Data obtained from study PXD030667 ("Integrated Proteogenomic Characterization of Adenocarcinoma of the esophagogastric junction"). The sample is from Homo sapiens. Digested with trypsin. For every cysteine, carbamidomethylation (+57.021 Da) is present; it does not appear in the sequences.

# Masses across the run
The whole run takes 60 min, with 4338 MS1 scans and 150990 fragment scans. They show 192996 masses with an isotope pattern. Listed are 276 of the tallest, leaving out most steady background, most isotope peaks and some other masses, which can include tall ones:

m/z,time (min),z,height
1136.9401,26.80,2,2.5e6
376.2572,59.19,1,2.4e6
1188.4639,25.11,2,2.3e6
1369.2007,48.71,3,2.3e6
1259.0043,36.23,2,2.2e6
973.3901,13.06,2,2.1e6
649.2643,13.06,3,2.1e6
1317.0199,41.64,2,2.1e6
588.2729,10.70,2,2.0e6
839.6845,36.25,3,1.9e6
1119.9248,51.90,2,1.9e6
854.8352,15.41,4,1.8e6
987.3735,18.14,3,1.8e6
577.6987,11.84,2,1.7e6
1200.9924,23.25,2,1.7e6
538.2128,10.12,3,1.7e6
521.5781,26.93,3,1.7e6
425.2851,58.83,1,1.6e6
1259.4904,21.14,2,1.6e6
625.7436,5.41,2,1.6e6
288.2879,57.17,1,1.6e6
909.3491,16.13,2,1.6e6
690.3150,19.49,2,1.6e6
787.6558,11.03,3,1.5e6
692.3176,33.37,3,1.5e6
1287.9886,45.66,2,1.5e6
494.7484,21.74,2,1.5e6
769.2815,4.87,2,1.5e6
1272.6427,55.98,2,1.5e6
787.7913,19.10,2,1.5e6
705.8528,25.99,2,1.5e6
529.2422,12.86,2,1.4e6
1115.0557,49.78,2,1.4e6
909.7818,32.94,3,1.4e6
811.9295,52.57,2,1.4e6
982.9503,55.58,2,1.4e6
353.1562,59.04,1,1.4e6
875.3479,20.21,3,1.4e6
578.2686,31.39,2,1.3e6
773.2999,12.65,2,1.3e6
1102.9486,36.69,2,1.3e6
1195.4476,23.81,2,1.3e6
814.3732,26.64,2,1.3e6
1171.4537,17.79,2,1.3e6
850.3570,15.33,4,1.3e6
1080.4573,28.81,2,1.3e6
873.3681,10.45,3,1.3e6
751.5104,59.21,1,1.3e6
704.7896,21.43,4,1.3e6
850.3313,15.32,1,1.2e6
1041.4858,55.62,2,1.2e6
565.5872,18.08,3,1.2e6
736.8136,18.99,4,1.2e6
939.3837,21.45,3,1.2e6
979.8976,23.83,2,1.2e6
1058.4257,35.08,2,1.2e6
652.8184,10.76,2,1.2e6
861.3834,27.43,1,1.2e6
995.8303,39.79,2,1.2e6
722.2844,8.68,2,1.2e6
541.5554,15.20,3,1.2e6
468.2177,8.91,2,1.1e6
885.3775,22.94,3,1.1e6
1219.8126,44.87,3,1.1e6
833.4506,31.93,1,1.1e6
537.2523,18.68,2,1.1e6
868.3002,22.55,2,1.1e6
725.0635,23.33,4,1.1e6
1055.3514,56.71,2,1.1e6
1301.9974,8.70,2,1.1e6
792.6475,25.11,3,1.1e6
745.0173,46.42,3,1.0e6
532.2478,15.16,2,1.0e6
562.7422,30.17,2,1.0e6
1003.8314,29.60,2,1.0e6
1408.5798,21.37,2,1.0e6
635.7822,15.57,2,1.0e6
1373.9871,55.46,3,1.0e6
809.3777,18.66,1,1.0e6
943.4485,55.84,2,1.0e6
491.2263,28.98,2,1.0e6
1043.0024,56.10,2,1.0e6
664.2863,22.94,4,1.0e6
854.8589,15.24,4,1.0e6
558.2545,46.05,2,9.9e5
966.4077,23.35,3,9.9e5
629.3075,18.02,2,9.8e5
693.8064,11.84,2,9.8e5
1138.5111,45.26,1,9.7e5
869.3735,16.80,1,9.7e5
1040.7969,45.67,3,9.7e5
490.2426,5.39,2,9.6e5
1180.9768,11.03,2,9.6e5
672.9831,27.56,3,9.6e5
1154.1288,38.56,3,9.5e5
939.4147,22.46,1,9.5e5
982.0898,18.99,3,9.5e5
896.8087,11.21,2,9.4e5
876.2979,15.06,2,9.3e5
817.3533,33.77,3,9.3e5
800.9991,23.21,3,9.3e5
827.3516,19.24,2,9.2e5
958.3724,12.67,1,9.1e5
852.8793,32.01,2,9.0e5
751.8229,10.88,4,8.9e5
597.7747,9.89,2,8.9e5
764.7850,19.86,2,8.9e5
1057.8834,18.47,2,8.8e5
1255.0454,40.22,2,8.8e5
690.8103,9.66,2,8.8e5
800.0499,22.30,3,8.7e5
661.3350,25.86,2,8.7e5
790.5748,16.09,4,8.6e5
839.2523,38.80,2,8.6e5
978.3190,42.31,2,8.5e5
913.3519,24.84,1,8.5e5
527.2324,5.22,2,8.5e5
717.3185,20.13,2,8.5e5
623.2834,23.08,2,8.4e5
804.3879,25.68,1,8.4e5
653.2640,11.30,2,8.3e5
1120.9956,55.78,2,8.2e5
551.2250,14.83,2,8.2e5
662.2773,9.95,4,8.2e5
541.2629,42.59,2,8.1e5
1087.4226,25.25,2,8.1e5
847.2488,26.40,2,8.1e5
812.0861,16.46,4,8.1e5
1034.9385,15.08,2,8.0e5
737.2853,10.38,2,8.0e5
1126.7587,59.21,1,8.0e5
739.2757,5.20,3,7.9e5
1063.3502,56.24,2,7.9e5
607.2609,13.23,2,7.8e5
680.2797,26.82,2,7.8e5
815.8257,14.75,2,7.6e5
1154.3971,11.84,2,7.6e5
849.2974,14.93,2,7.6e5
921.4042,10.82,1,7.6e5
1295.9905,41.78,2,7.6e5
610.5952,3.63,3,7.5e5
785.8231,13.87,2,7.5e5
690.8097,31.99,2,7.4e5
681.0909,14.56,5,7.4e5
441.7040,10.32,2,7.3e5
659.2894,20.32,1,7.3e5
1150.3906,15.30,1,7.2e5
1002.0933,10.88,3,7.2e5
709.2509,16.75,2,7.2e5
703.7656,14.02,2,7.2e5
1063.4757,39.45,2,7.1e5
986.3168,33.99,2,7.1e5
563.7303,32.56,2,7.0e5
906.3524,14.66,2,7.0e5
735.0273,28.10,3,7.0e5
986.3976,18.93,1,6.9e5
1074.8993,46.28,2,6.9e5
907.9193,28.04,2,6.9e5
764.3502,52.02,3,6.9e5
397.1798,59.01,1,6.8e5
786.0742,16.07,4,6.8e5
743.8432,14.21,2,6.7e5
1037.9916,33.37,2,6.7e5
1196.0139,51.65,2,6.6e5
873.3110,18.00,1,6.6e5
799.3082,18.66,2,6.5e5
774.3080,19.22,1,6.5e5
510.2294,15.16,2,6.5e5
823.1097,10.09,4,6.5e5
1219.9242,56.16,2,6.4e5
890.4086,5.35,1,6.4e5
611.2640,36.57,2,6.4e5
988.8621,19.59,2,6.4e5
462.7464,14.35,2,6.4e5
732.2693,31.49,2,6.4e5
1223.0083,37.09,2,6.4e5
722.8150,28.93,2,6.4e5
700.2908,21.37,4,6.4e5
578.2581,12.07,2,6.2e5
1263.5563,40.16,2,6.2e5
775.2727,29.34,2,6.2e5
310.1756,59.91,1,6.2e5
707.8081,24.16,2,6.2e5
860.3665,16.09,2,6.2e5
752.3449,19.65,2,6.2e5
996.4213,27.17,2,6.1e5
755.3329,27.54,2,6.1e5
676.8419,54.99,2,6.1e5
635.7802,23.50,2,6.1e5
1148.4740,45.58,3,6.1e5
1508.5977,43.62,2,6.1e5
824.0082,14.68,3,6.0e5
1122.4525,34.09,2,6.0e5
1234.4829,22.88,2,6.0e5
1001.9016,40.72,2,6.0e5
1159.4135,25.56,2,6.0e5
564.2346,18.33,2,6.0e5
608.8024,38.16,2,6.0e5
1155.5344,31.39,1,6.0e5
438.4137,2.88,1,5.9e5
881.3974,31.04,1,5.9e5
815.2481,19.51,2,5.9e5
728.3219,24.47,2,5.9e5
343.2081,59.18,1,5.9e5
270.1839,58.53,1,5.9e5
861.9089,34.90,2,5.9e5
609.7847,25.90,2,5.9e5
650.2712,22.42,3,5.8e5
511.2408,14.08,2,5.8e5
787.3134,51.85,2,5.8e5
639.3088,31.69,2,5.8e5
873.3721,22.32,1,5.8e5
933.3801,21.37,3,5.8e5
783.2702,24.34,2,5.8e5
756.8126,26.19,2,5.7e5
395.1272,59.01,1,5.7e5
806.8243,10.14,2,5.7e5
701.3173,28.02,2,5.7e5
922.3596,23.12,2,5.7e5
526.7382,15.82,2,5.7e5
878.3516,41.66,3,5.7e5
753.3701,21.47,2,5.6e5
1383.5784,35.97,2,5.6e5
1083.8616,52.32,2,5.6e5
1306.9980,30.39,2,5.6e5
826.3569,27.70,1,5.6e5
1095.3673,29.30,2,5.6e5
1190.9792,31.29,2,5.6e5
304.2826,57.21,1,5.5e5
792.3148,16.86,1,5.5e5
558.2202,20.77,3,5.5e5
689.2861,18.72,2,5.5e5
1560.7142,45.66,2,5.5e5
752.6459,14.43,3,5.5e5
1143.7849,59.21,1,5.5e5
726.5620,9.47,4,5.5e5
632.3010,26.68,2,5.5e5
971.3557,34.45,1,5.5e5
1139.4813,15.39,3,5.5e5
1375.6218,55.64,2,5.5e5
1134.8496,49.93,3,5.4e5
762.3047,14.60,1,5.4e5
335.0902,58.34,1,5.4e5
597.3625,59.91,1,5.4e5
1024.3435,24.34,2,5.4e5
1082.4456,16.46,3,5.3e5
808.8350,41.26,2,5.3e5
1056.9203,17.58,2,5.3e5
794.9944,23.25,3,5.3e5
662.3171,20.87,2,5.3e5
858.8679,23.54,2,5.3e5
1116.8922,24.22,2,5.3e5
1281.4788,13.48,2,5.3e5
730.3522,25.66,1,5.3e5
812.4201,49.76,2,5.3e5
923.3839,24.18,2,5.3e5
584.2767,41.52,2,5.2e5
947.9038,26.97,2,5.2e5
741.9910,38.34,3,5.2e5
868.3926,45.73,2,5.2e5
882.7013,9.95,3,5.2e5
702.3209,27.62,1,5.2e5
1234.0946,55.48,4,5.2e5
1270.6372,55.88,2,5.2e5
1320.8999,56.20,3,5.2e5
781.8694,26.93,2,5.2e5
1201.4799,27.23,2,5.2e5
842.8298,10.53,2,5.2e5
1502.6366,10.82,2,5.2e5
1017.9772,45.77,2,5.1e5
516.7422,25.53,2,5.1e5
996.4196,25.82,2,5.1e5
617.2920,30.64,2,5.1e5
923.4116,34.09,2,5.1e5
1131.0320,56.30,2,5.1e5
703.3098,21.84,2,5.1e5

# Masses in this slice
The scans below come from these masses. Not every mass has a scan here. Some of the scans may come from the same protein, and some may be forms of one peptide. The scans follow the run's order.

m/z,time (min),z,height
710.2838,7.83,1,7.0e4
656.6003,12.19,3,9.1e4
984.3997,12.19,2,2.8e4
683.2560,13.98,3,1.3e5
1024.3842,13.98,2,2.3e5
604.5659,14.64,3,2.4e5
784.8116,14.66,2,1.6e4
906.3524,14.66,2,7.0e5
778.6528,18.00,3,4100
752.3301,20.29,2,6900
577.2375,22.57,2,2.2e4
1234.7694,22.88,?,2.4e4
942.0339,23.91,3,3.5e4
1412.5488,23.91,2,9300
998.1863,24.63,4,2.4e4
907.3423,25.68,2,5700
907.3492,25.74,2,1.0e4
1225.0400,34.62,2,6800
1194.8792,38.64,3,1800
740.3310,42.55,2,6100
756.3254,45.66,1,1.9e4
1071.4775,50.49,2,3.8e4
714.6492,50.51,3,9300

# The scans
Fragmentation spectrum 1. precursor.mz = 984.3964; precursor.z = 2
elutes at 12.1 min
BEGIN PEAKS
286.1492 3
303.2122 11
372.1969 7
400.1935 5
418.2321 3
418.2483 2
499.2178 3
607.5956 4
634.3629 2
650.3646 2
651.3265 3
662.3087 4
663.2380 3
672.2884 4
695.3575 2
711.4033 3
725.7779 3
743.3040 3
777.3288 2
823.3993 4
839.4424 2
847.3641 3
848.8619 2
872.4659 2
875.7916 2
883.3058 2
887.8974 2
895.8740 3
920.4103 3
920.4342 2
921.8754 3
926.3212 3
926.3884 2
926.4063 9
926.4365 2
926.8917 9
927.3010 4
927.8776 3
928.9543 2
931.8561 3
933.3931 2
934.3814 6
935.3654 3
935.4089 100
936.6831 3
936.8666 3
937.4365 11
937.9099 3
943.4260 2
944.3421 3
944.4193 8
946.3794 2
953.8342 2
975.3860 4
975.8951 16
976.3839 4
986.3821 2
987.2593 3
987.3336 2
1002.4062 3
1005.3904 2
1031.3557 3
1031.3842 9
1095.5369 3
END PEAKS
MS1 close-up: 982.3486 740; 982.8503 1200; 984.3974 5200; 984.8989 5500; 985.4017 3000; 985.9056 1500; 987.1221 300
Call: RENPPVEDSS[Phospho]DEDDKR (65%); or RENPPVEDS[Phospho]SDEDDKR (30%)
The site of the modification is ambiguous.
Interpreted peaks (best match):
b2: 286.1492
y2: 303.2122
a3: 372.1969
b3: 400.1935
y3: 418.2483
y5: 662.3087
y6: 777.3288
b8-NH3: 920.4103
y7-H2O: 926.3212
y7-NH3: 927.3010
y8-H3PO4: 933.3931
precursor-H3PO4^2: 935.4089
b8: 937.4365
y7: 944.3421
precursor-H2O^2: 975.3860
precursor-NH3^2: 975.8951
y8: 1031.3557

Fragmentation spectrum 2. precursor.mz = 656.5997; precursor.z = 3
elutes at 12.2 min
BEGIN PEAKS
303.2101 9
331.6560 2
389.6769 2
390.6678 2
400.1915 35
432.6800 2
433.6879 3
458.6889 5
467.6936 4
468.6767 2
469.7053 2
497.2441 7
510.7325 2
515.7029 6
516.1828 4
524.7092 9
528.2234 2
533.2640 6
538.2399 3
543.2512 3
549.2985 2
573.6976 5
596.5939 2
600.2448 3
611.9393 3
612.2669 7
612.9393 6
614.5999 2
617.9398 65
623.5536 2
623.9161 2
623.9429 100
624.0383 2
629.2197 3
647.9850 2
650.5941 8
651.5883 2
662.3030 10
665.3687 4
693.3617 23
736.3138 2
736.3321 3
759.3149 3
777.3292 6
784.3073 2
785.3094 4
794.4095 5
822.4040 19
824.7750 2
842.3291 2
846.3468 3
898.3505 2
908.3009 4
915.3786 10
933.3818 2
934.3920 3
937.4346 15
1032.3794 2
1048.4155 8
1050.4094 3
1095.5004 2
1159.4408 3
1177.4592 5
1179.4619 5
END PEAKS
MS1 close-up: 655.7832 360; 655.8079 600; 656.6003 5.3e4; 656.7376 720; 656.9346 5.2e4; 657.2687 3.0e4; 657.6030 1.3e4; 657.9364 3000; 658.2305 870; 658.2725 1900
Call: RENPPVEDS[Phospho]SDEDDKR (60%); or RENPPVEDSS[Phospho]DEDDKR (35%)
The site of the modification is ambiguous.
Interpreted peaks (best match):
y2: 303.2101
y5^2: 331.6560
b3: 400.1915
y7^2: 432.6800
b4: 497.2441
y8^2: 516.1828
y9-H3PO4^2: 524.7092
y4: 533.2640
y9^2: 573.6976
precursor-H3PO4^3: 623.9429
y10-H2O^2: 629.2197
precursor-H2O^3: 650.5941
y5: 662.3030
a6: 665.3687
b6: 693.3617
y6-H2O: 759.3149
y6: 777.3292
b14-H3PO4^2: 784.3073
a7: 794.4095
b7: 822.4040
b14-NH3^2: 824.7750
y7-H2O: 846.3468
y8-H3PO4: 933.3818
b8: 937.4346
y9-H3PO4: 1048.4155
y10-H3PO4: 1177.4592

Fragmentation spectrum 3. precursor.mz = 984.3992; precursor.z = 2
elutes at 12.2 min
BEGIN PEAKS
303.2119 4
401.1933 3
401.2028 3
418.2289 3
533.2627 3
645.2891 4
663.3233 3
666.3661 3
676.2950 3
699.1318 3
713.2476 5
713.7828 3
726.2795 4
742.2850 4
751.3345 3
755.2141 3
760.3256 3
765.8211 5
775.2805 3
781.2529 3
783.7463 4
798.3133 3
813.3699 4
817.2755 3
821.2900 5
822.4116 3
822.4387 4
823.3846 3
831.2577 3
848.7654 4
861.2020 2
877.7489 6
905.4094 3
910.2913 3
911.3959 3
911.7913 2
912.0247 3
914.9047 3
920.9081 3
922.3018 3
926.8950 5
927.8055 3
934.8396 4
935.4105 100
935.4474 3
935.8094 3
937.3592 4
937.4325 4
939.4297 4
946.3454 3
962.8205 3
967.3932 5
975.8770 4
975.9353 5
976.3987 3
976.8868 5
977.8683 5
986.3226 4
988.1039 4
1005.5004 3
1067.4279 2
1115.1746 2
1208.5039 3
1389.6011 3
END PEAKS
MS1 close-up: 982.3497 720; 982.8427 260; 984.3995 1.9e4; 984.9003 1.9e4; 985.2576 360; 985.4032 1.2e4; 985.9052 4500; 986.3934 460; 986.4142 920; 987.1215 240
Call: RENPPVEDS[Phospho]SDEDDKR (60%); or RENPPVEDSS[Phospho]DEDDKR (30%)
The site of the modification is ambiguous.
Interpreted peaks (best match):
y2: 303.2119
y4: 533.2627
y5-NH3: 645.2891
y6-NH3: 760.3256
b7: 822.4116
precursor-H3PO4^2: 935.4105
b8: 937.4325
precursor-NH3^2: 975.8770
b11-H3PO4: 1208.5039

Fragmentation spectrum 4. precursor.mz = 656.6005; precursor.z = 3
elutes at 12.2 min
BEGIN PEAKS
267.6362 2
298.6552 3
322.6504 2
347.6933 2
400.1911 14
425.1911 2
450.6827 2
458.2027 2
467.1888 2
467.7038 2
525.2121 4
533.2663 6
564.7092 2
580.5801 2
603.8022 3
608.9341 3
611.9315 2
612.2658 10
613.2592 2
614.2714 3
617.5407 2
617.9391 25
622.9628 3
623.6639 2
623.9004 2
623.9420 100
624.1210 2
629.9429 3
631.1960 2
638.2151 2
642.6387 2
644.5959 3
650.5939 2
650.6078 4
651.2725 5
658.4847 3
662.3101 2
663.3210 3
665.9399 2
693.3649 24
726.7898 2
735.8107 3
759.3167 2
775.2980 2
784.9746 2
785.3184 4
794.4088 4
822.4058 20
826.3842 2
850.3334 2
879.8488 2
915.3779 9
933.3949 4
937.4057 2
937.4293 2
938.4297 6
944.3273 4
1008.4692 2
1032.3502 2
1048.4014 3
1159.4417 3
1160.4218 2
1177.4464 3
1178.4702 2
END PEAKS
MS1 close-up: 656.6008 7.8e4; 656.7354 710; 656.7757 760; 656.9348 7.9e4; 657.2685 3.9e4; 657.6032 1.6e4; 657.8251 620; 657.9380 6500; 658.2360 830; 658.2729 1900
Call: RENPPVEDSS[Phospho]DEDDKR (85%); or RENPPVEDS[Phospho]SDEDDKR (15%)
The site of the modification is ambiguous.
Interpreted peaks (best match):
y5-H2O^2: 322.6504
b3: 400.1911
y8-H3PO4^2: 467.1888
y4: 533.2663
precursor-H3PO4^3: 623.9420
y10^2: 638.2151
precursor-H2O^3: 650.5939
y5: 662.3101
b6: 693.3649
b13-H3PO4^2: 726.7898
y13-H3PO4^2: 735.8107
y6-H2O: 759.3167
a7: 794.4088
b7: 822.4058
y8-H3PO4: 933.3949
b8: 937.4293
y7: 944.3273
y9-H3PO4: 1048.4014
y10-H3PO4: 1177.4464

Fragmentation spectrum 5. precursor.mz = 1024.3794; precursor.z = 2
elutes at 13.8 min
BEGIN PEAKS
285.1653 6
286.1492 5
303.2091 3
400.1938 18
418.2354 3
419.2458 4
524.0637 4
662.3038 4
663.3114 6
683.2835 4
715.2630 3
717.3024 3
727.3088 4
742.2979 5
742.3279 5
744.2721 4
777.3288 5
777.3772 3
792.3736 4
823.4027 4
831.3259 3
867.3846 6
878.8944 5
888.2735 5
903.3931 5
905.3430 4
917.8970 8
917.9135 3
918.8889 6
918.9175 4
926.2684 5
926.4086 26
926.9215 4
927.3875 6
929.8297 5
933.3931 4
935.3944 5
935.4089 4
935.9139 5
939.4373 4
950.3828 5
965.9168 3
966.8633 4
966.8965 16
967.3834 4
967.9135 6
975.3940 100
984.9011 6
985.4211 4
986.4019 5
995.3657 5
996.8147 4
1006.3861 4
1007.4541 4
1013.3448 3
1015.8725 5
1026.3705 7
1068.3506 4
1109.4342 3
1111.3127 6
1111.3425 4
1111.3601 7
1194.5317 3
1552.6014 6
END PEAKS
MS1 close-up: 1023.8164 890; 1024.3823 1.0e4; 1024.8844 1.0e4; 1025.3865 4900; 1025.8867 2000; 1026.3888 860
Call: RENPPVEDS[Phospho]S[Phospho]DEDDKR (90%)
Interpreted peaks:
b2: 286.1492
y2: 303.2091
b3: 400.1938
y3: 418.2354
y5: 662.3038
y6: 777.3288
precursor-H3PO4^2: 975.3940
y8-H3PO4: 1013.3448
precursor-NH3^2: 1015.8725
y8: 1111.3425

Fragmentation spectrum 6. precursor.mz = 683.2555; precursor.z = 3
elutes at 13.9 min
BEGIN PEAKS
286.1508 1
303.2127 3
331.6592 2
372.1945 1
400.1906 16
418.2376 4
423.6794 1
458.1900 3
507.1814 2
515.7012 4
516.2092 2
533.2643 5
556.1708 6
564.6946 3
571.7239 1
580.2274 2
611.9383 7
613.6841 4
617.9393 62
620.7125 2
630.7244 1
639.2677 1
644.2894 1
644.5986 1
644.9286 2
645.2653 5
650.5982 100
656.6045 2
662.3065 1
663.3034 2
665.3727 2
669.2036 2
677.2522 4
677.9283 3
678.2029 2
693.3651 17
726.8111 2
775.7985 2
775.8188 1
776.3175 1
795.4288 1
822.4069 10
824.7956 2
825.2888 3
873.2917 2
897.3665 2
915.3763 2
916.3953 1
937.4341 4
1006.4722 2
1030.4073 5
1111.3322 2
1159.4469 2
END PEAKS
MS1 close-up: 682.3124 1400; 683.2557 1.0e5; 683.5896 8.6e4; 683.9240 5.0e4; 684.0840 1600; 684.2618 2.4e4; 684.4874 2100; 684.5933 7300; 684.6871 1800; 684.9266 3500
Same neutral mass as scan 5, in a different charge state and at about the same time. The peaks in common include that scan's b2, b3, y2, y3, y5 and y8.
Call: RENPPVEDS[Phospho]S[Phospho]DEDDKR (99%)
Interpreted peaks:
b2: 286.1508
y2: 303.2127
y5^2: 331.6592
a3: 372.1945
b3: 400.1906
y3: 418.2376
y7-H3PO4^2: 423.6794
y8-H3PO4^2: 507.1814
y4: 533.2643
y8^2: 556.1708
y9-H3PO4^2: 564.6946
y9^2: 613.6841
y5-H2O: 644.2894
precursor-H3PO4^3: 650.5982
y5: 662.3065
a6: 665.3727
y10-H2O^2: 669.2036
precursor-H2O^3: 677.2522
y10^2: 678.2029
b6: 693.3651
y13-H3PO4^2: 775.7985
b7: 822.4069
y13^2: 824.7956
b14^2: 873.2917
b8: 937.4341
b9-H3PO4: 1006.4722
y8: 1111.3322

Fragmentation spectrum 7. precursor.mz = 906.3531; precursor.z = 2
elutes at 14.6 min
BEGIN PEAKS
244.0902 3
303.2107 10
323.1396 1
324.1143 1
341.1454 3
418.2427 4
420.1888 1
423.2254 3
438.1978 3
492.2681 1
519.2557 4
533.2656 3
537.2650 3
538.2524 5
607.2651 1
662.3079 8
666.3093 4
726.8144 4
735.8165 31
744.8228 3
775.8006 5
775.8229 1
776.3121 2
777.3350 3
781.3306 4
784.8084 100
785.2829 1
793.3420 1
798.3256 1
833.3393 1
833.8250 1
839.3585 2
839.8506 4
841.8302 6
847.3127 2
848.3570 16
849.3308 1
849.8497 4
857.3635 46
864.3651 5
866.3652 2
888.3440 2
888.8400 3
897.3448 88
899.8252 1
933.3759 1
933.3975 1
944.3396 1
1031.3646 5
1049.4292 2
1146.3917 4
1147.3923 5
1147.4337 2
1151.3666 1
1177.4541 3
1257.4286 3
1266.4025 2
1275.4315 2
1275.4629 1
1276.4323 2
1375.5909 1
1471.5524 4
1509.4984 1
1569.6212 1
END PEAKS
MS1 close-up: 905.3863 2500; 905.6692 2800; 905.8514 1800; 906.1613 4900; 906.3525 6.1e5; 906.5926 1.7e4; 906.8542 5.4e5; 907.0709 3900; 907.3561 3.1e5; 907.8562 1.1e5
Compared with scan 4, the neutral mass is about 156.09 Da lighter. Shared peaks include scan 4's y4 and y5. Shifted by that mass: that scan's b6 to 537.2650 (b5 here), b7 to 666.3093 (b6 here), b8 to 781.3306 (b7 here).
Call: ENPPVEDS[Phospho]SDEDDKR (90%); or ENPPVEDSS[Phospho]DEDDKR (10%)
The site of the modification is ambiguous.
Interpreted peaks (best match):
b2: 244.0902
y2: 303.2107
b3-NH3: 324.1143
b3: 341.1454
y3: 418.2427
b4-H2O: 420.1888
internal-PPVE: 423.2254
b4: 438.1978
b5-H2O: 519.2557
y4: 533.2656
b5: 537.2650
internal-PPVED: 538.2524
y5: 662.3079
b6: 666.3093
y13-H3PO4^2: 735.8165
y13-H2O^2: 775.8006
y6: 777.3350
b7: 781.3306
y13^2: 784.8084
y14^2: 841.8302
precursor-H3PO4^2: 857.3635
y7: 864.3651
precursor-H2O^2: 897.3448
y8-H3PO4: 933.3975
y8: 1031.3646
y9: 1146.3917
y9 13C: 1147.3923
y10-H3PO4: 1177.4541
y10-H2O: 1257.4286
y10: 1275.4315
y10 13C: 1276.4323
y12: 1471.5524
b13: 1509.4984

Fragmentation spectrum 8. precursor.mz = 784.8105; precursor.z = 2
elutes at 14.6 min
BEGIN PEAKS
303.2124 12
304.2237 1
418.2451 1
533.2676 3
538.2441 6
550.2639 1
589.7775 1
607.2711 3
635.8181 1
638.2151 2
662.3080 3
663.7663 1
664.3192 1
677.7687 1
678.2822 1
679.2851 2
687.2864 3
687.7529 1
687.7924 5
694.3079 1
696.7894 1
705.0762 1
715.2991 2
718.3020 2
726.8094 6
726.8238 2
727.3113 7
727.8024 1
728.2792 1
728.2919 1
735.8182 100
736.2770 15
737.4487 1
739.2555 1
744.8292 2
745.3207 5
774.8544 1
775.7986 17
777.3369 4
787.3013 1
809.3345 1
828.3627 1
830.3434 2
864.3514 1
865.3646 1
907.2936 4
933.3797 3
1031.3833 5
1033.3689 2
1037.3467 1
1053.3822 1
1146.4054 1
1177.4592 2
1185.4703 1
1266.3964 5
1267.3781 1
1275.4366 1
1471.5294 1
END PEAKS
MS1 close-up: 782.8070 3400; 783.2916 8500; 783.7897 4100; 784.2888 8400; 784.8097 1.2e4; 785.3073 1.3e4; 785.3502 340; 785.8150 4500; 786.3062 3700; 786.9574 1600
Against scan 7, this peptide measures about 243.09 Da lighter. The two peak together, so the shorter may have broken off the longer in the ion source. The peaks in common include scan 7's y3, y4, y5, y6, y8, y9, y10 and y12. Moved by the same mass: that scan's b7 to 538.2441 (b5 here), b13 to 1266.3964 (b11 here).
Call: PPVEDS[Phospho]SDEDDKR (80%); or PPVEDSS[Phospho]DEDDKR (20%)
The site of the modification is ambiguous.
Interpreted peaks (best match):
y2: 303.2124
y3: 418.2451
y4: 533.2676
b5: 538.2441
b6-H3PO4: 607.2711
y10^2: 638.2151
y5: 662.3080
y12-H3PO4^2: 687.2864
y11^2: 687.7529
b7-H3PO4: 694.3079
precursor-H3PO4^2: 735.8182
y12^2: 736.2770
precursor-H2O^2: 775.7986
y6: 777.3369
b8-H3PO4: 809.3345
b8: 907.2936
y8-H3PO4: 933.3797
y8: 1031.3833
b10-H3PO4: 1053.3822
y9: 1146.4054
y10-H3PO4: 1177.4592
b11: 1266.3964
y10: 1275.4366
y12: 1471.5294

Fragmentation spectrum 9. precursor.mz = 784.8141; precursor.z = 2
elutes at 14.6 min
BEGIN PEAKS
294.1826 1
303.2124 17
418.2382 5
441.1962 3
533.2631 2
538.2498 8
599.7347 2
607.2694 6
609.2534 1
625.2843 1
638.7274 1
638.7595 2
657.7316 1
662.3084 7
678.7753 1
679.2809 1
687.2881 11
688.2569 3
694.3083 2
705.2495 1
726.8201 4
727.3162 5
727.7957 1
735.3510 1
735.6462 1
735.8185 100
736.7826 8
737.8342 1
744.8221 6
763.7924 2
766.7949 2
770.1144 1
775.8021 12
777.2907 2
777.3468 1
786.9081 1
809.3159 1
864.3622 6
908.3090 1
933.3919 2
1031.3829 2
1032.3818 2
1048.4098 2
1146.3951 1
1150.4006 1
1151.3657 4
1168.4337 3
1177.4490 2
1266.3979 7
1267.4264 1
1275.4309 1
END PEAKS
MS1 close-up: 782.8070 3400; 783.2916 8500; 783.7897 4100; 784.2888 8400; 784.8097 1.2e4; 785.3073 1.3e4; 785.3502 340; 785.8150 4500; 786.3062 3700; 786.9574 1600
Against scan 7, the neutral mass is about 243.08 Da lighter. The two peak together, so the shorter may have broken off the longer in the ion source. The peaks in common include scan 7's y3, y4, y5, y6, y7, y8, y9 and y10. Shifted by that mass: that scan's b5 to 294.1826 (b3 here), b7 to 538.2498 (b5 here), b13 to 1266.3979 (b11 here).
Call: PPVEDS[Phospho]SDEDDKR (95%)
Interpreted peaks:
b3: 294.1826
y2: 303.2124
y3: 418.2382
internal-PVED: 441.1962
y4: 533.2631
b5: 538.2498
b6-H3PO4: 607.2694
y11-H3PO4^2: 638.7595
y5: 662.3084
y12-H3PO4^2: 687.2881
b7-H3PO4: 694.3083
b6: 705.2495
precursor-H3PO4^2: 735.8185
precursor-H2O^2: 775.8021
y6: 777.3468
b8-H3PO4: 809.3159
y7: 864.3622
y8-H3PO4: 933.3919
y8: 1031.3829
y9-H3PO4: 1048.4098
y9: 1146.3951
b10: 1151.3657
b11-H3PO4: 1168.4337
y10-H3PO4: 1177.4490
b11: 1266.3979
y10: 1275.4309

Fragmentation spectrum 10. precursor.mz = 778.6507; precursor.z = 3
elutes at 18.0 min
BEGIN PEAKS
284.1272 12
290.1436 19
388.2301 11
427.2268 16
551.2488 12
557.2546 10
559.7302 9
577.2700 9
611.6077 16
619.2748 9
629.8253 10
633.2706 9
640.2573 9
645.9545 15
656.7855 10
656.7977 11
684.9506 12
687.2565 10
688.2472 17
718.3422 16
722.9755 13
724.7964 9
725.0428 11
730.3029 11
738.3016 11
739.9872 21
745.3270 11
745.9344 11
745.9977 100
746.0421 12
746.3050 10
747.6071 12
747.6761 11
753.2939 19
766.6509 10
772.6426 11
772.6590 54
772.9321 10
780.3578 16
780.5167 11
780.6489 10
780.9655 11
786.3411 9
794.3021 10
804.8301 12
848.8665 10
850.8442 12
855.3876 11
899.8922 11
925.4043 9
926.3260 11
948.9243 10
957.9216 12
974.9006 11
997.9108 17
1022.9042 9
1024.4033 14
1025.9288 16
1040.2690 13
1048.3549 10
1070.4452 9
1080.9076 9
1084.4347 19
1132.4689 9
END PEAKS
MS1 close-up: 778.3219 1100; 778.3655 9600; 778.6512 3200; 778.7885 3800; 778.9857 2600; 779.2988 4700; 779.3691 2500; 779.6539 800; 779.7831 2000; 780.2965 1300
Call: PADGPSDSKS[Phospho]PDHSLTEQDDR (25%)
Interpreted peaks:
b3: 284.1272
y2: 290.1436
b7: 640.2573
y11^2: 656.7977
precursor-H3PO4^3: 745.9977
y6-NH3: 746.3050
precursor-H2O^3: 772.6590
b9: 855.3876
y16-H3PO4^2: 899.8922
b19^2: 1022.9042
y18^2: 1025.9288

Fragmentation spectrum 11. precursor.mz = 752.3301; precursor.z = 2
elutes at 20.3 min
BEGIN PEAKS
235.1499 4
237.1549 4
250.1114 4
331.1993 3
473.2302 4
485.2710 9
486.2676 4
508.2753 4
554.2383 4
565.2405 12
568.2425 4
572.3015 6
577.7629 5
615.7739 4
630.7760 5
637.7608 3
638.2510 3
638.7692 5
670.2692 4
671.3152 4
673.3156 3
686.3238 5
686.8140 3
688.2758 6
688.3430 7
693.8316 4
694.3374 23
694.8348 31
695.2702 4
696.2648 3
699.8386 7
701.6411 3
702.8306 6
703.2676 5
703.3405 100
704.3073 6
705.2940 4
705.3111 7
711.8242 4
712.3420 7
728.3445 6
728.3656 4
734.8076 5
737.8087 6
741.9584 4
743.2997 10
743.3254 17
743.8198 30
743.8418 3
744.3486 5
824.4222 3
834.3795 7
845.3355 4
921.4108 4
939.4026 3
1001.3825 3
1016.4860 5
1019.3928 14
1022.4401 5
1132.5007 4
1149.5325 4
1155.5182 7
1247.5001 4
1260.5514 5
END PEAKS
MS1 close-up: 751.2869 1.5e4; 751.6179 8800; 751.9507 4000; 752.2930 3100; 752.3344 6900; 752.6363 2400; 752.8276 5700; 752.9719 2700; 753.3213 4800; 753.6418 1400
Call: KQDLSSS[Phospho]LTDDSK (70%); or KQDLSS[Phospho]SLTDDSK (20%)
The site of the modification is ambiguous.
Interpreted peaks (best match):
b4: 485.2710
y5: 565.2405
b5: 572.3015
b12-H2O^2: 670.2692
y12^2: 688.2758
precursor-H3PO4^2: 703.3405
b7-H3PO4: 728.3656
precursor-H2O^2: 743.3254
precursor-NH3^2: 743.8198
y8-H3PO4: 834.3795
y7: 845.3355
b8-H2O: 921.4108
b8: 939.4026
y9-H2O: 1001.3825
y9: 1019.3928
b9-H2O: 1022.4401
y11-H3PO4: 1149.5325
y11: 1247.5001

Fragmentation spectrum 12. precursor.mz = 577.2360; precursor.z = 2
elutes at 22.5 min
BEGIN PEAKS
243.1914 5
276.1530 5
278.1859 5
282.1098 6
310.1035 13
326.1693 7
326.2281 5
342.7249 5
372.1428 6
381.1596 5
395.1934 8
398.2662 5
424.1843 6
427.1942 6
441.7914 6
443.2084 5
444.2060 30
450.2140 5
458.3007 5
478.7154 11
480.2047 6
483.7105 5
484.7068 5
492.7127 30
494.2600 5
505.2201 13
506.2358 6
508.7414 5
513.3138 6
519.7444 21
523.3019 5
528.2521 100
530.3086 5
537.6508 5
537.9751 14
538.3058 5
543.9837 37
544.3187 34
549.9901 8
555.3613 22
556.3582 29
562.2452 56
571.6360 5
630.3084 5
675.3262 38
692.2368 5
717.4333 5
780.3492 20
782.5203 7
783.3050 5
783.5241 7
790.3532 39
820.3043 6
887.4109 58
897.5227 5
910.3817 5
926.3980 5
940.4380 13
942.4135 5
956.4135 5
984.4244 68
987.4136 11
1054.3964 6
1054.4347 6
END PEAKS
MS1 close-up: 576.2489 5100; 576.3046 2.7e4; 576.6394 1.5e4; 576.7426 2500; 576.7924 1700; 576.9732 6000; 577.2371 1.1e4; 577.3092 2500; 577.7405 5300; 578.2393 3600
Call: VS[Phospho]PDLGNDEK (99%)
Interpreted peaks:
y2: 276.1530
internal-PDL: 326.1693
y8^2: 444.2060
y9-H3PO4^2: 478.7154
b5-H3PO4: 494.2600
y4: 505.2201
precursor-H3PO4^2: 528.2521
y5: 562.2452
y6: 675.3262
b8-H3PO4: 780.3492
y7: 790.3532
y8: 887.4109
y9-H3PO4: 956.4135
y9: 1054.3964

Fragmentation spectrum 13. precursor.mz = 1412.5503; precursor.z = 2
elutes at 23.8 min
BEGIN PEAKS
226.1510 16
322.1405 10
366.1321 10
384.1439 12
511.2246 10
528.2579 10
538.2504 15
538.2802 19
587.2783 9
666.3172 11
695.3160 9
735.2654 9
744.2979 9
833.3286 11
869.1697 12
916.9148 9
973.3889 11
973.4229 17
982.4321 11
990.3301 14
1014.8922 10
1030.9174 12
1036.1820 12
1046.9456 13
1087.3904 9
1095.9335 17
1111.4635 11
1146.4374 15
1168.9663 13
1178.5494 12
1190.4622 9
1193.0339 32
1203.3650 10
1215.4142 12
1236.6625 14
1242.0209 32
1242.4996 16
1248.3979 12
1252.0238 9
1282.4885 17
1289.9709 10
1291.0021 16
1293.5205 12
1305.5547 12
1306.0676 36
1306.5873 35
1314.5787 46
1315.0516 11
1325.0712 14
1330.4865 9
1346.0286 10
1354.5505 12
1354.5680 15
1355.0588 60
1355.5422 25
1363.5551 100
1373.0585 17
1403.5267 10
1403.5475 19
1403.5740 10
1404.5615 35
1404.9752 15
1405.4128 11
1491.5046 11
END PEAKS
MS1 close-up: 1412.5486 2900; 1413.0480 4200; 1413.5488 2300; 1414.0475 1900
Call: ENPPVEDS[Phospho]S[Phospho]DEDDKRNQGNLYDK (65%); or ENPPVEDS[Phospho]SDEDDKRNQGNLY[Phospho]DK (15%); or ENPPVEDSS[Phospho]DEDDKRNQGNLY[Phospho]DK (10%)
The site of the modification is ambiguous.
Interpreted peaks (best match):
internal-PPVED: 538.2504
y4: 538.2802
b6: 666.3172
y16-H3PO4^2: 973.3889
y17-H3PO4^2: 1030.9174
y21-H3PO4^2: 1242.0209
y20^2: 1242.4996
y21-NH3^2: 1282.4885
y21^2: 1291.0021
b22-H2O^2: 1330.4865
precursor-H3PO4^2: 1363.5551
precursor-H2O^2: 1403.5475
b13-H3PO4: 1491.5046

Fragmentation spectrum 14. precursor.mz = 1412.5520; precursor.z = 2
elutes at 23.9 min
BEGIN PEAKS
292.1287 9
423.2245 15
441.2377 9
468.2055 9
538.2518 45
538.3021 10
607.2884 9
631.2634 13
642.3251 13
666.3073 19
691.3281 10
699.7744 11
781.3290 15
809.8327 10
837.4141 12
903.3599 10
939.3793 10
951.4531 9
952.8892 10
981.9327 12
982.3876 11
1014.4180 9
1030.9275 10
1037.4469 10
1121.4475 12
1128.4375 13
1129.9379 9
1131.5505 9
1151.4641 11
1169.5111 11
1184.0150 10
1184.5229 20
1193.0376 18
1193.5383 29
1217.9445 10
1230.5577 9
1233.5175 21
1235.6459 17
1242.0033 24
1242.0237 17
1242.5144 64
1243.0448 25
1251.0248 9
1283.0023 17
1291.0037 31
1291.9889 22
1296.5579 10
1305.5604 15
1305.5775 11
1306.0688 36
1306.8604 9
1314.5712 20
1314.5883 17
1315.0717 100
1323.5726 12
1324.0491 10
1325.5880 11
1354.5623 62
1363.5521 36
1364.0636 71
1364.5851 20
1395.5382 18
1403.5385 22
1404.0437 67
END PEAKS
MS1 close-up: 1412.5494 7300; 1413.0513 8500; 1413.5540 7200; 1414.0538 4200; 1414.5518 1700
Compared with scan 7, the neutral mass is about 1012.40 Da heavier. Shared peaks include scan 7's b6 and b7. Moved by the same mass, divided by the ion's charge: scan 7's y13^2 to 1291.0037 (y21^2 here).
Call: ENPPVEDS[Phospho]S[Phospho]DEDDKRNQGNLYDK (90%)
Interpreted peaks:
internal-PPVE: 423.2245
internal-PPVED: 538.2518
b6: 666.3073
y6-H2O: 691.3281
b7: 781.3290
y7: 837.4141
y8: 951.4531
b20-H3PO4^2: 1151.4641
y10: 1235.6459
y21-H3PO4^2: 1242.0237
y21^2: 1291.0037
precursor-H3PO4^2: 1363.5521
precursor-H3PO4^2 13C: 1364.0636
precursor-H2O^2: 1403.5385
precursor-NH3^2: 1404.0437

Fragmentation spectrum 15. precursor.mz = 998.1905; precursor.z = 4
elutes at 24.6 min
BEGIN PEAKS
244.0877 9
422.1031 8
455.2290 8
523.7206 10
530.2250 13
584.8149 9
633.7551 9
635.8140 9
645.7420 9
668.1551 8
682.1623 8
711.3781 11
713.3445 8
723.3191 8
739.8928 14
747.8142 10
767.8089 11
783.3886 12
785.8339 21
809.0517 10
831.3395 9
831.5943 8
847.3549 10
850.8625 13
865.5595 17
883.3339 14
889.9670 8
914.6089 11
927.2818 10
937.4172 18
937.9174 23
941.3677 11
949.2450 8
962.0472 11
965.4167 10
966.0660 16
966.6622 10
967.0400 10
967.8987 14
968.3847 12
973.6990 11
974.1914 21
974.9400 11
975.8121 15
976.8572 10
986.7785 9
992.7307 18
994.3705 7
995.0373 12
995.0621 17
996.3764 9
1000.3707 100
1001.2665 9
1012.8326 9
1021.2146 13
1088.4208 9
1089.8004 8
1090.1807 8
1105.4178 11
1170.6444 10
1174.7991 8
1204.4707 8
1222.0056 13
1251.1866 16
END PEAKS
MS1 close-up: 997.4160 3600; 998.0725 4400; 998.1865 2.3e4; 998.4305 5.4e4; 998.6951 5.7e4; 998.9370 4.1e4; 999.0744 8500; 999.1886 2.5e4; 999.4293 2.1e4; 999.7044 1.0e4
Call: GADPES[Phospho]PRREEMGCNADQESQSGPGVPQTQGGEVKPK (60%)
Interpreted peaks:
b3: 244.0877
b9^2: 523.7206
y11^2: 584.8149
y14^2: 711.3781
y15^2: 739.8928
b26^3: 941.3677
precursor-H3PO4^4: 973.6990
b17^2: 976.8572
b19^2: 1105.4178

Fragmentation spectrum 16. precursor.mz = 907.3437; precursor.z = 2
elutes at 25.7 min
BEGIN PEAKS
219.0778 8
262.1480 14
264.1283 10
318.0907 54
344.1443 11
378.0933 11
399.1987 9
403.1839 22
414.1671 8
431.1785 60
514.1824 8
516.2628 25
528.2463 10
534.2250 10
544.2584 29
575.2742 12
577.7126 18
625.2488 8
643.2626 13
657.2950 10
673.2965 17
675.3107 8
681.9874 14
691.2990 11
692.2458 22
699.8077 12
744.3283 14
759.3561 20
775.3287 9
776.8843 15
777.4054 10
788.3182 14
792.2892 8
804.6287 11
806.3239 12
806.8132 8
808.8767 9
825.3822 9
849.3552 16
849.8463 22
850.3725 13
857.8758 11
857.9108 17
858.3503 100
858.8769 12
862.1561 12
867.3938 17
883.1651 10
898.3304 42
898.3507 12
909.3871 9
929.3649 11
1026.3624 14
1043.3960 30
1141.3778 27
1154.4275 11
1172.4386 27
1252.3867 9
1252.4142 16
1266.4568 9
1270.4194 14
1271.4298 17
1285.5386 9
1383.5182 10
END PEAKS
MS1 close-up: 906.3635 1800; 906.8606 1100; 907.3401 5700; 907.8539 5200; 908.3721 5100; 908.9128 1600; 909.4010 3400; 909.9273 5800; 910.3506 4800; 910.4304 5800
Call: SDDLLEDS[Phospho]DSEEHSR (98%)
Interpreted peaks:
y2: 262.1480
b3: 318.0907
internal-DDL: 344.1443
a4: 403.1839
b4: 431.1785
a5: 516.2628
y4: 528.2463
b5: 544.2584
y11-H3PO4^2: 643.2626
y5: 657.2950
b6: 673.2965
y11^2: 692.2458
y12-H3PO4^2: 699.8077
y6: 744.3283
b7: 788.3182
y13^2: 806.3239
precursor-H3PO4^2: 858.3503
precursor-H2O^2: 898.3304
y8: 1026.3624
y9-H3PO4: 1043.3960
y9: 1141.3778
y10-H3PO4: 1172.4386
y10-H2O: 1252.4142
y10: 1270.4194
y10 13C: 1271.4298
y11-H3PO4: 1285.5386
y11: 1383.5182

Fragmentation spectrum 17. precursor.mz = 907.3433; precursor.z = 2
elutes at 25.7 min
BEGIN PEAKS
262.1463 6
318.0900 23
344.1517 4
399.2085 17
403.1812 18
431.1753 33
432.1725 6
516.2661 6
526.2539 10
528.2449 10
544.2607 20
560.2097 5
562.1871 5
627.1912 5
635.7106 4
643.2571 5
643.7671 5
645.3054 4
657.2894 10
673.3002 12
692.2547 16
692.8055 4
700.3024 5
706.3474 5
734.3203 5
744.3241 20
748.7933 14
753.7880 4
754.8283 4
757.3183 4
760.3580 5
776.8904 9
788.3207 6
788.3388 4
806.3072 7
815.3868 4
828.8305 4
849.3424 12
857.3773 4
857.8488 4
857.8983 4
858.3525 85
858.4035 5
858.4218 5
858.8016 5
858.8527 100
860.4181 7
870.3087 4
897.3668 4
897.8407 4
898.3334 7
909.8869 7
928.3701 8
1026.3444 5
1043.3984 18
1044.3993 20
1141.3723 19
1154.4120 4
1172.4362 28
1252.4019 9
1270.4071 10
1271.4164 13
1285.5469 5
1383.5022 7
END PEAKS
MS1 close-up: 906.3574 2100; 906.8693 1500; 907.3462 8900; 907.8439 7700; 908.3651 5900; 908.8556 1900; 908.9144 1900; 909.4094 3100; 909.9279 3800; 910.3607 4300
The same precursor as scan 16 and at about the same time. Shared peaks include that scan's y5, y6, y8, y9, y10, y11, y11^2 and y13^2.
Call: SDDLLEDS[Phospho]DSEEHSR (98%)
Interpreted peaks:
y2: 262.1463
b3: 318.0900
y3: 399.2085
a4: 403.1812
b4: 431.1753
a5: 516.2661
b5-H2O: 526.2539
y4: 528.2449
b5: 544.2607
y9-H2O^2: 562.1871
y10-NH3^2: 627.1912
y10^2: 635.7106
y11-H3PO4^2: 643.2571
a6: 645.3054
y5: 657.2894
b6: 673.3002
y11^2: 692.2547
y6: 744.3241
y12^2: 748.7933
y13-H3PO4^2: 757.3183
b7: 788.3388
y13^2: 806.3072
precursor-H3PO4^2: 858.3525
precursor-H2O^2: 898.3334
y8-H3PO4: 928.3701
y8: 1026.3444
y9-H3PO4: 1043.3984
y9-H3PO4 13C: 1044.3993
y9: 1141.3723
y10-H3PO4: 1172.4362
y10-H2O: 1252.4019
y10: 1270.4071
y10 13C: 1271.4164
y11: 1383.5022

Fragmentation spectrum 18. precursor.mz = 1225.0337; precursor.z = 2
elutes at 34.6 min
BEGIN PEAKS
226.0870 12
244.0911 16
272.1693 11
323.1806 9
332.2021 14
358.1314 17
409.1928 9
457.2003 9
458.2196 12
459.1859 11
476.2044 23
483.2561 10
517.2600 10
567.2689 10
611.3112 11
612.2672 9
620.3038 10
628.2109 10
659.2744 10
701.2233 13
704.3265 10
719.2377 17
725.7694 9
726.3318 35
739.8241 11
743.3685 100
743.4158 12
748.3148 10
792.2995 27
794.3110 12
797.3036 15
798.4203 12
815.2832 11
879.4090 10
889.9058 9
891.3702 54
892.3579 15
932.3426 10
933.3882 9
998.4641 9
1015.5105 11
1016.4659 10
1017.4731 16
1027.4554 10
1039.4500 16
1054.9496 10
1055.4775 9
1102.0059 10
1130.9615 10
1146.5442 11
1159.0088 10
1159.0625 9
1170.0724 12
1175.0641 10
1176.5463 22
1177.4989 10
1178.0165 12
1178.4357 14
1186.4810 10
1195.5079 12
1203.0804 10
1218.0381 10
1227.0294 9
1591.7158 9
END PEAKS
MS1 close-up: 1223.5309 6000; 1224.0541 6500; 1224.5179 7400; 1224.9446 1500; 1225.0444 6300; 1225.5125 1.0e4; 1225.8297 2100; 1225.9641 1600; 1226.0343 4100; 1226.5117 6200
Call: RPS[Phospho]QDQVGEEGSQDLPAVTNQN (90%)
Interpreted peaks:
y2-NH3: 244.0911
b3-H3PO4: 323.1806
y3-NH3: 358.1314
y4-NH3: 459.1859
y4: 476.2044
internal-PAVTN: 483.2561
internal-PAVTNQ: 611.3112
y7-NH3: 726.3318
y7: 743.3685
b14-H3PO4^2: 748.3148
b6: 792.2995
b14^2: 797.3036
b7: 891.3702
b21^2: 1159.0088

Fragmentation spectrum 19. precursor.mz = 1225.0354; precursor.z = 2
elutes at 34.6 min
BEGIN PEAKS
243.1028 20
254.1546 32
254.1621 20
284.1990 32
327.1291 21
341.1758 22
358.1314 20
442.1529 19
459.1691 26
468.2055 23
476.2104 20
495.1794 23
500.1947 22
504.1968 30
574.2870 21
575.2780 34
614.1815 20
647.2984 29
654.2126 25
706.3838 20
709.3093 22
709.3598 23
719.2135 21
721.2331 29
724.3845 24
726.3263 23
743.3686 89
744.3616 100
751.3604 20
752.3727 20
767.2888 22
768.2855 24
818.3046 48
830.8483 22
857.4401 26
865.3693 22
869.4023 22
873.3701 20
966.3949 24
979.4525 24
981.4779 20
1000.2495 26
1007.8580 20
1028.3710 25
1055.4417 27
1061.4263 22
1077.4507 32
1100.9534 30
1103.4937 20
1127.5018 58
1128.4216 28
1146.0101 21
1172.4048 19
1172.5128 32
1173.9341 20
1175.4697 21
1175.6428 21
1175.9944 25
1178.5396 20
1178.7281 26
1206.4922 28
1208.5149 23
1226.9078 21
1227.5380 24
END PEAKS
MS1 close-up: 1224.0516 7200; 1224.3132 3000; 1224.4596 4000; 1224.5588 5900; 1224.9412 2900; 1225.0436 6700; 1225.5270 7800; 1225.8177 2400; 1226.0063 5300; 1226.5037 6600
Call: RPS[Phospho]QDQVGEEGSQDLPAVTNQN (45%); or RPSQDQVGEEGS[Phospho]QDLPAVTNQN (10%)
The site of the modification is ambiguous.
Interpreted peaks (best match):
b2: 254.1621
y3-NH3: 358.1314
y4: 476.2104
y5: 575.2780
y7: 743.3686
b7-H2O: 873.3701
b9-H3PO4: 979.4525
b9: 1077.4507
b10: 1206.4922

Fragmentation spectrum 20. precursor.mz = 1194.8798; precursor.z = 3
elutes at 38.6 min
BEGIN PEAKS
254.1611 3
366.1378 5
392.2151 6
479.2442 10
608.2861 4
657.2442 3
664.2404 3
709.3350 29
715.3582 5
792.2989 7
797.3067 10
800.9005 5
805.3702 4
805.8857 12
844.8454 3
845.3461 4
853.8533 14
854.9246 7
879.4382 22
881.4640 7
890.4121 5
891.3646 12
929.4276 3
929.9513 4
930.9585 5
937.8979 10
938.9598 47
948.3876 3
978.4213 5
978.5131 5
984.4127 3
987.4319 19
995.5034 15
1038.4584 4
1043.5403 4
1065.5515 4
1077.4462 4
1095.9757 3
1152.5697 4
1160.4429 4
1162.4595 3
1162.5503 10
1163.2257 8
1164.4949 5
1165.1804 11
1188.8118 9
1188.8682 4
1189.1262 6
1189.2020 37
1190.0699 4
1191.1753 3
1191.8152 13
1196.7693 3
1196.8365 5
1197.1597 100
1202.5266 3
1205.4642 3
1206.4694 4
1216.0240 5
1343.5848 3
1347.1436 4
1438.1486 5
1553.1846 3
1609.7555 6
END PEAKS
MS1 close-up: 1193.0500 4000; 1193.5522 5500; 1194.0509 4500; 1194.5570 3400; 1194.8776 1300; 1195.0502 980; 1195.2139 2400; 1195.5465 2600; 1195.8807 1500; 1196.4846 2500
Relative to scan 18, the neutral mass is about 1133.56 Da heavier. The peaks in common include that scan's b6, b7 and b14^2. Shifted by that mass: scan 18's y4 to 1609.7555 (y16 here).
Call: RPS[Phospho]QDQVGEEGSQDLPAVTNQNSSVGITESASSK (99%)
Interpreted peaks:
b2: 254.1611
y4: 392.2151
y5: 479.2442
y6: 608.2861
b5: 664.2404
y7: 709.3350
b6: 792.2989
b14^2: 797.3067
b15-H2O^2: 844.8454
b15-NH3^2: 845.3461
b15^2: 853.8533
y17^2: 854.9246
y9: 879.4382
b7: 891.3646
y19-H2O^2: 929.9513
b17^2: 937.8979
y19^2: 938.9598
b8: 948.3876
b18-H2O^2: 978.4213
y10: 978.5131
b18^2: 987.4319
y20^2: 995.5034
y11: 1065.5515
b9: 1077.4462
y12: 1152.5697
precursor-H2O^3: 1188.8682
precursor-NH3^3: 1189.2020
b10: 1206.4694
b22^2: 1216.0240
b25-H2O^2: 1343.5848
y16: 1609.7555

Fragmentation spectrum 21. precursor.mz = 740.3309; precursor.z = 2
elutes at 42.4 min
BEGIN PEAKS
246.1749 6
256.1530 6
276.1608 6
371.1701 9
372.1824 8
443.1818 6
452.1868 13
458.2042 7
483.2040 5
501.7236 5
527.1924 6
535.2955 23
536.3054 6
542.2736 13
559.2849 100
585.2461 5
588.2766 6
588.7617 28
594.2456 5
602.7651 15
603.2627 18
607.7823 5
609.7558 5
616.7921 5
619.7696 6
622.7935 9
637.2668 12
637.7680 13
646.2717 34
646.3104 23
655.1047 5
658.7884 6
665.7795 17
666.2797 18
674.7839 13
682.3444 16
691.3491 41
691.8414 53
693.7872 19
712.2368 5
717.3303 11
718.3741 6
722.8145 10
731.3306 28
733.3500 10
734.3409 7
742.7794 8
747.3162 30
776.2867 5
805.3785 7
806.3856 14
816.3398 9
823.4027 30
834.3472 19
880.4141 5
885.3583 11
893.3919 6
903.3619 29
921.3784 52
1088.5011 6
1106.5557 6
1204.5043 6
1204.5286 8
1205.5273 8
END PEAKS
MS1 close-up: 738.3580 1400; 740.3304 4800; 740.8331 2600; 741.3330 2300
Call: HKSS[Phospho]LNSSPWSGL (60%); or HKS[Phospho]SLNSSPWSGL (40%)
The site of the modification is ambiguous.
Interpreted peaks (best match):
internal-SPW: 371.1701
b8-H2O^2: 452.1868
internal-SSPW: 458.2042
b5-H3PO4: 535.2955
y5: 559.2849
b10-NH3^2: 594.2456
b10^2: 602.7651
b10^2 13C: 603.2627
b11-H2O^2: 637.2668
b11-NH3^2: 637.7680
b11^2: 646.2717
y6: 646.3104
b12-H2O^2: 665.7795
b12-NH3^2: 666.2797
b12^2: 674.7839
precursor-H3PO4^2: 691.3491
precursor-H2O^2: 731.3306
y7: 733.3500
b6: 747.3162
b7-H2O: 816.3398
b8-H3PO4: 823.4027
b7: 834.3472
b8-H2O: 903.3619
b8: 921.3784
b10: 1204.5043

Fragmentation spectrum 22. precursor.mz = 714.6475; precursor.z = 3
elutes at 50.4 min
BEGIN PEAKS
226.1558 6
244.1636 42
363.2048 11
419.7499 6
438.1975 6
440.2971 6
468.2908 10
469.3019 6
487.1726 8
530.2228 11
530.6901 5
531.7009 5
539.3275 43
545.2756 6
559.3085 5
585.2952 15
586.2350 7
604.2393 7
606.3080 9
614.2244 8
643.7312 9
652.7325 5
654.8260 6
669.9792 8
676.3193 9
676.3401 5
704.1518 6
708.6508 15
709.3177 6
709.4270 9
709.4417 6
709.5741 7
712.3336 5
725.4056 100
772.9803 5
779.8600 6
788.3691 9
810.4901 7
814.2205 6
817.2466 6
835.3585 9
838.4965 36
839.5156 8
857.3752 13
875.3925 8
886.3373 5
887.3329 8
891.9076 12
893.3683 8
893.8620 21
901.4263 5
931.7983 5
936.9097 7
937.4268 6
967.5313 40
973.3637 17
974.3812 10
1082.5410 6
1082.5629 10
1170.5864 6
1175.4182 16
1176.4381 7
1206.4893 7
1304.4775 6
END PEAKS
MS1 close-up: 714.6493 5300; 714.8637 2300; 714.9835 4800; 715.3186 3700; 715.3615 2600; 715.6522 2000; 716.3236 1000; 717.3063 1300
Call: RPTLAWLEDSSS[Phospho]CSDIPK (60%); or RPTLAWLEDSSSCS[Phospho]DIPK (30%); or RPTLAWLEDSS[Phospho]SCSDIPK (5%)
The site of the modification is ambiguous.
Interpreted peaks (best match):
y2-H2O: 226.1558
y2: 244.1636
b6^2: 363.2048
b7^2: 419.7499
y8-H3PO4^2: 438.1975
a4: 440.2971
b4: 468.2908
b5: 539.3275
y5: 559.3085
b10^2: 585.2952
y11-H2O^2: 643.7312
y11^2: 652.7325
precursor-H2O^3: 708.6508
b6: 725.4056
y7-H3PO4: 788.3691
a7: 810.4901
b7: 838.4965
y8-H3PO4: 875.3925
y7: 886.3373
b15^2: 893.3683
b8: 967.5313
y8: 973.3637
b9: 1082.5629
y10: 1175.4182
y11-H3PO4: 1206.4893
y11: 1304.4775

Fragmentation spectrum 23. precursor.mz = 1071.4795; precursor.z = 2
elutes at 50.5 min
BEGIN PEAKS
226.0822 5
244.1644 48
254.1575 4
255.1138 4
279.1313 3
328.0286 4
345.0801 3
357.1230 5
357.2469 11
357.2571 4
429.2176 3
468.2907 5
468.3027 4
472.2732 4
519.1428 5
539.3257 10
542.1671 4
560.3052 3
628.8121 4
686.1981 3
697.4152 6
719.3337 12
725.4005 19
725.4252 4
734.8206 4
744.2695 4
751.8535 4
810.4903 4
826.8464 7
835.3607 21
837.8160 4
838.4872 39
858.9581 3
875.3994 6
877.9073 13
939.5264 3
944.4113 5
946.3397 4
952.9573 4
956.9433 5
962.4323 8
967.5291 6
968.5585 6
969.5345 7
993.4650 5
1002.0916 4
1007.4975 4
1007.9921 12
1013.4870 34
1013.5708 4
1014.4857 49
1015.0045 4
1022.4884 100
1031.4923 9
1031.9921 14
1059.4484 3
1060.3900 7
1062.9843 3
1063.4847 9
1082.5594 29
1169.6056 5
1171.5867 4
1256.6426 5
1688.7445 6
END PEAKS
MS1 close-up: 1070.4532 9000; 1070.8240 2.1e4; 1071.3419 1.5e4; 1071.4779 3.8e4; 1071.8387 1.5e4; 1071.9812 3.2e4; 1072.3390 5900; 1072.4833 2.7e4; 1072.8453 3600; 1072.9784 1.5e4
Call: RPTLAWLEDSSS[Phospho]CSDIPK (85%); or RPTLAWLEDSS[Phospho]SCSDIPK (10%)
The site of the modification is ambiguous.
Interpreted peaks (best match):
y2: 244.1644
b2: 254.1575
y3: 357.2469
b4: 468.2907
y4: 472.2732
b5: 539.3257
b11^2: 628.8121
y6: 719.3337
b6: 725.4005
a7: 810.4903
b14-H2O^2: 826.8464
b7: 838.4872
y8-H3PO4: 875.3994
y9-H3PO4: 962.4323
b8: 967.5291
precursor-H3PO4^2: 1022.4884
y9: 1060.3900
b9: 1082.5594

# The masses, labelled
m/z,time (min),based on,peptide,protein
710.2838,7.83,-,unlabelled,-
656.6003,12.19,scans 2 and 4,RENPPVEDSS[Phospho]DEDDKR (site uncertain),STT3B
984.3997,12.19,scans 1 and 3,RENPPVEDSS[Phospho]DEDDKR (site uncertain),STT3B
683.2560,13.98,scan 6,RENPPVEDS[Phospho]S[Phospho]DEDDKR,STT3B
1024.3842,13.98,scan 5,RENPPVEDS[Phospho]S[Phospho]DEDDKR,STT3B
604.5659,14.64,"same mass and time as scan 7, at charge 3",ENPPVEDS[Phospho]SDEDDKR (site uncertain),STT3B
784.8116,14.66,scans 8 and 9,PPVEDS[Phospho]SDEDDKR,STT3B
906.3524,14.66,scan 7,ENPPVEDS[Phospho]SDEDDKR (site uncertain),STT3B
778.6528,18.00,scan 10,PADGPSDSKS[Phospho]PDHSLTEQDDR (only a guess),"FMN1, if the peptide is right"
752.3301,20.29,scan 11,KQDLSSS[Phospho]LTDDSK (site uncertain),BIRC6
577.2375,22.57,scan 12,VS[Phospho]PDLGNDEK,FMN1
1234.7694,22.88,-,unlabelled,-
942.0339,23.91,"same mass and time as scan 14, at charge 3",ENPPVEDS[Phospho]S[Phospho]DEDDKRNQGNLYDK,STT3B
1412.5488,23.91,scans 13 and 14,ENPPVEDS[Phospho]S[Phospho]DEDDKRNQGNLYDK,STT3B
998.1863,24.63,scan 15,GADPES[Phospho]PRREEMGCNADQESQSGPGVPQTQGGEVKPK (uncertain),"FMN1, if the peptide is right"
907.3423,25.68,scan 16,SDDLLEDS[Phospho]DSEEHSR,BIRC6
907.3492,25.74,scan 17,SDDLLEDS[Phospho]DSEEHSR,BIRC6
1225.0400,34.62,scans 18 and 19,RPS[Phospho]QDQVGEEGSQDLPAVTNQN,FMN1
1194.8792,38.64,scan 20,RPS[Phospho]QDQVGEEGSQDLPAVTNQNSSVGITESASSK,FMN1
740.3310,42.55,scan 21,HKSS[Phospho]LNSSPWSGL (site uncertain),STT3B
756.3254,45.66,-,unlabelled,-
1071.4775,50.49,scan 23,RPTLAWLEDSSS[Phospho]CSDIPK (site uncertain),BIRC6
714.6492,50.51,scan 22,RPTLAWLEDSSS[Phospho]CSDIPK (site uncertain),BIRC6

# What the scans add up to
- Scans 1, 2, 3, 4, 5, 6, 7, 8, 9, 13, 14 and 21: 5 peptides of Dolichyl-diphosphooligosaccharide--protein glycosyltransferase subunit STT3B (STT3B, Q8TCJ2). These scans cover residues 11-23 and 490-513 of its 826 residues.
- Scans 11, 16, 17, 22 and 23: 3 peptides of Dual E2 ubiquitin-conjugating enzyme/E3 ubiquitin-protein ligase BIRC6 (BIRC6, Q9NR09). These scans cover residues 451-468, 473-487 and 3585-3597 of its 4857 residues.
- Scans 12, 18 and 20: 3 peptides of Isoform 3 of Formin-1 (FMN1, Q68DA7-3). These scans cover residues 87-96 and 229-262 of its 503 residues. Scans 10, 15 and 19 may belong here too.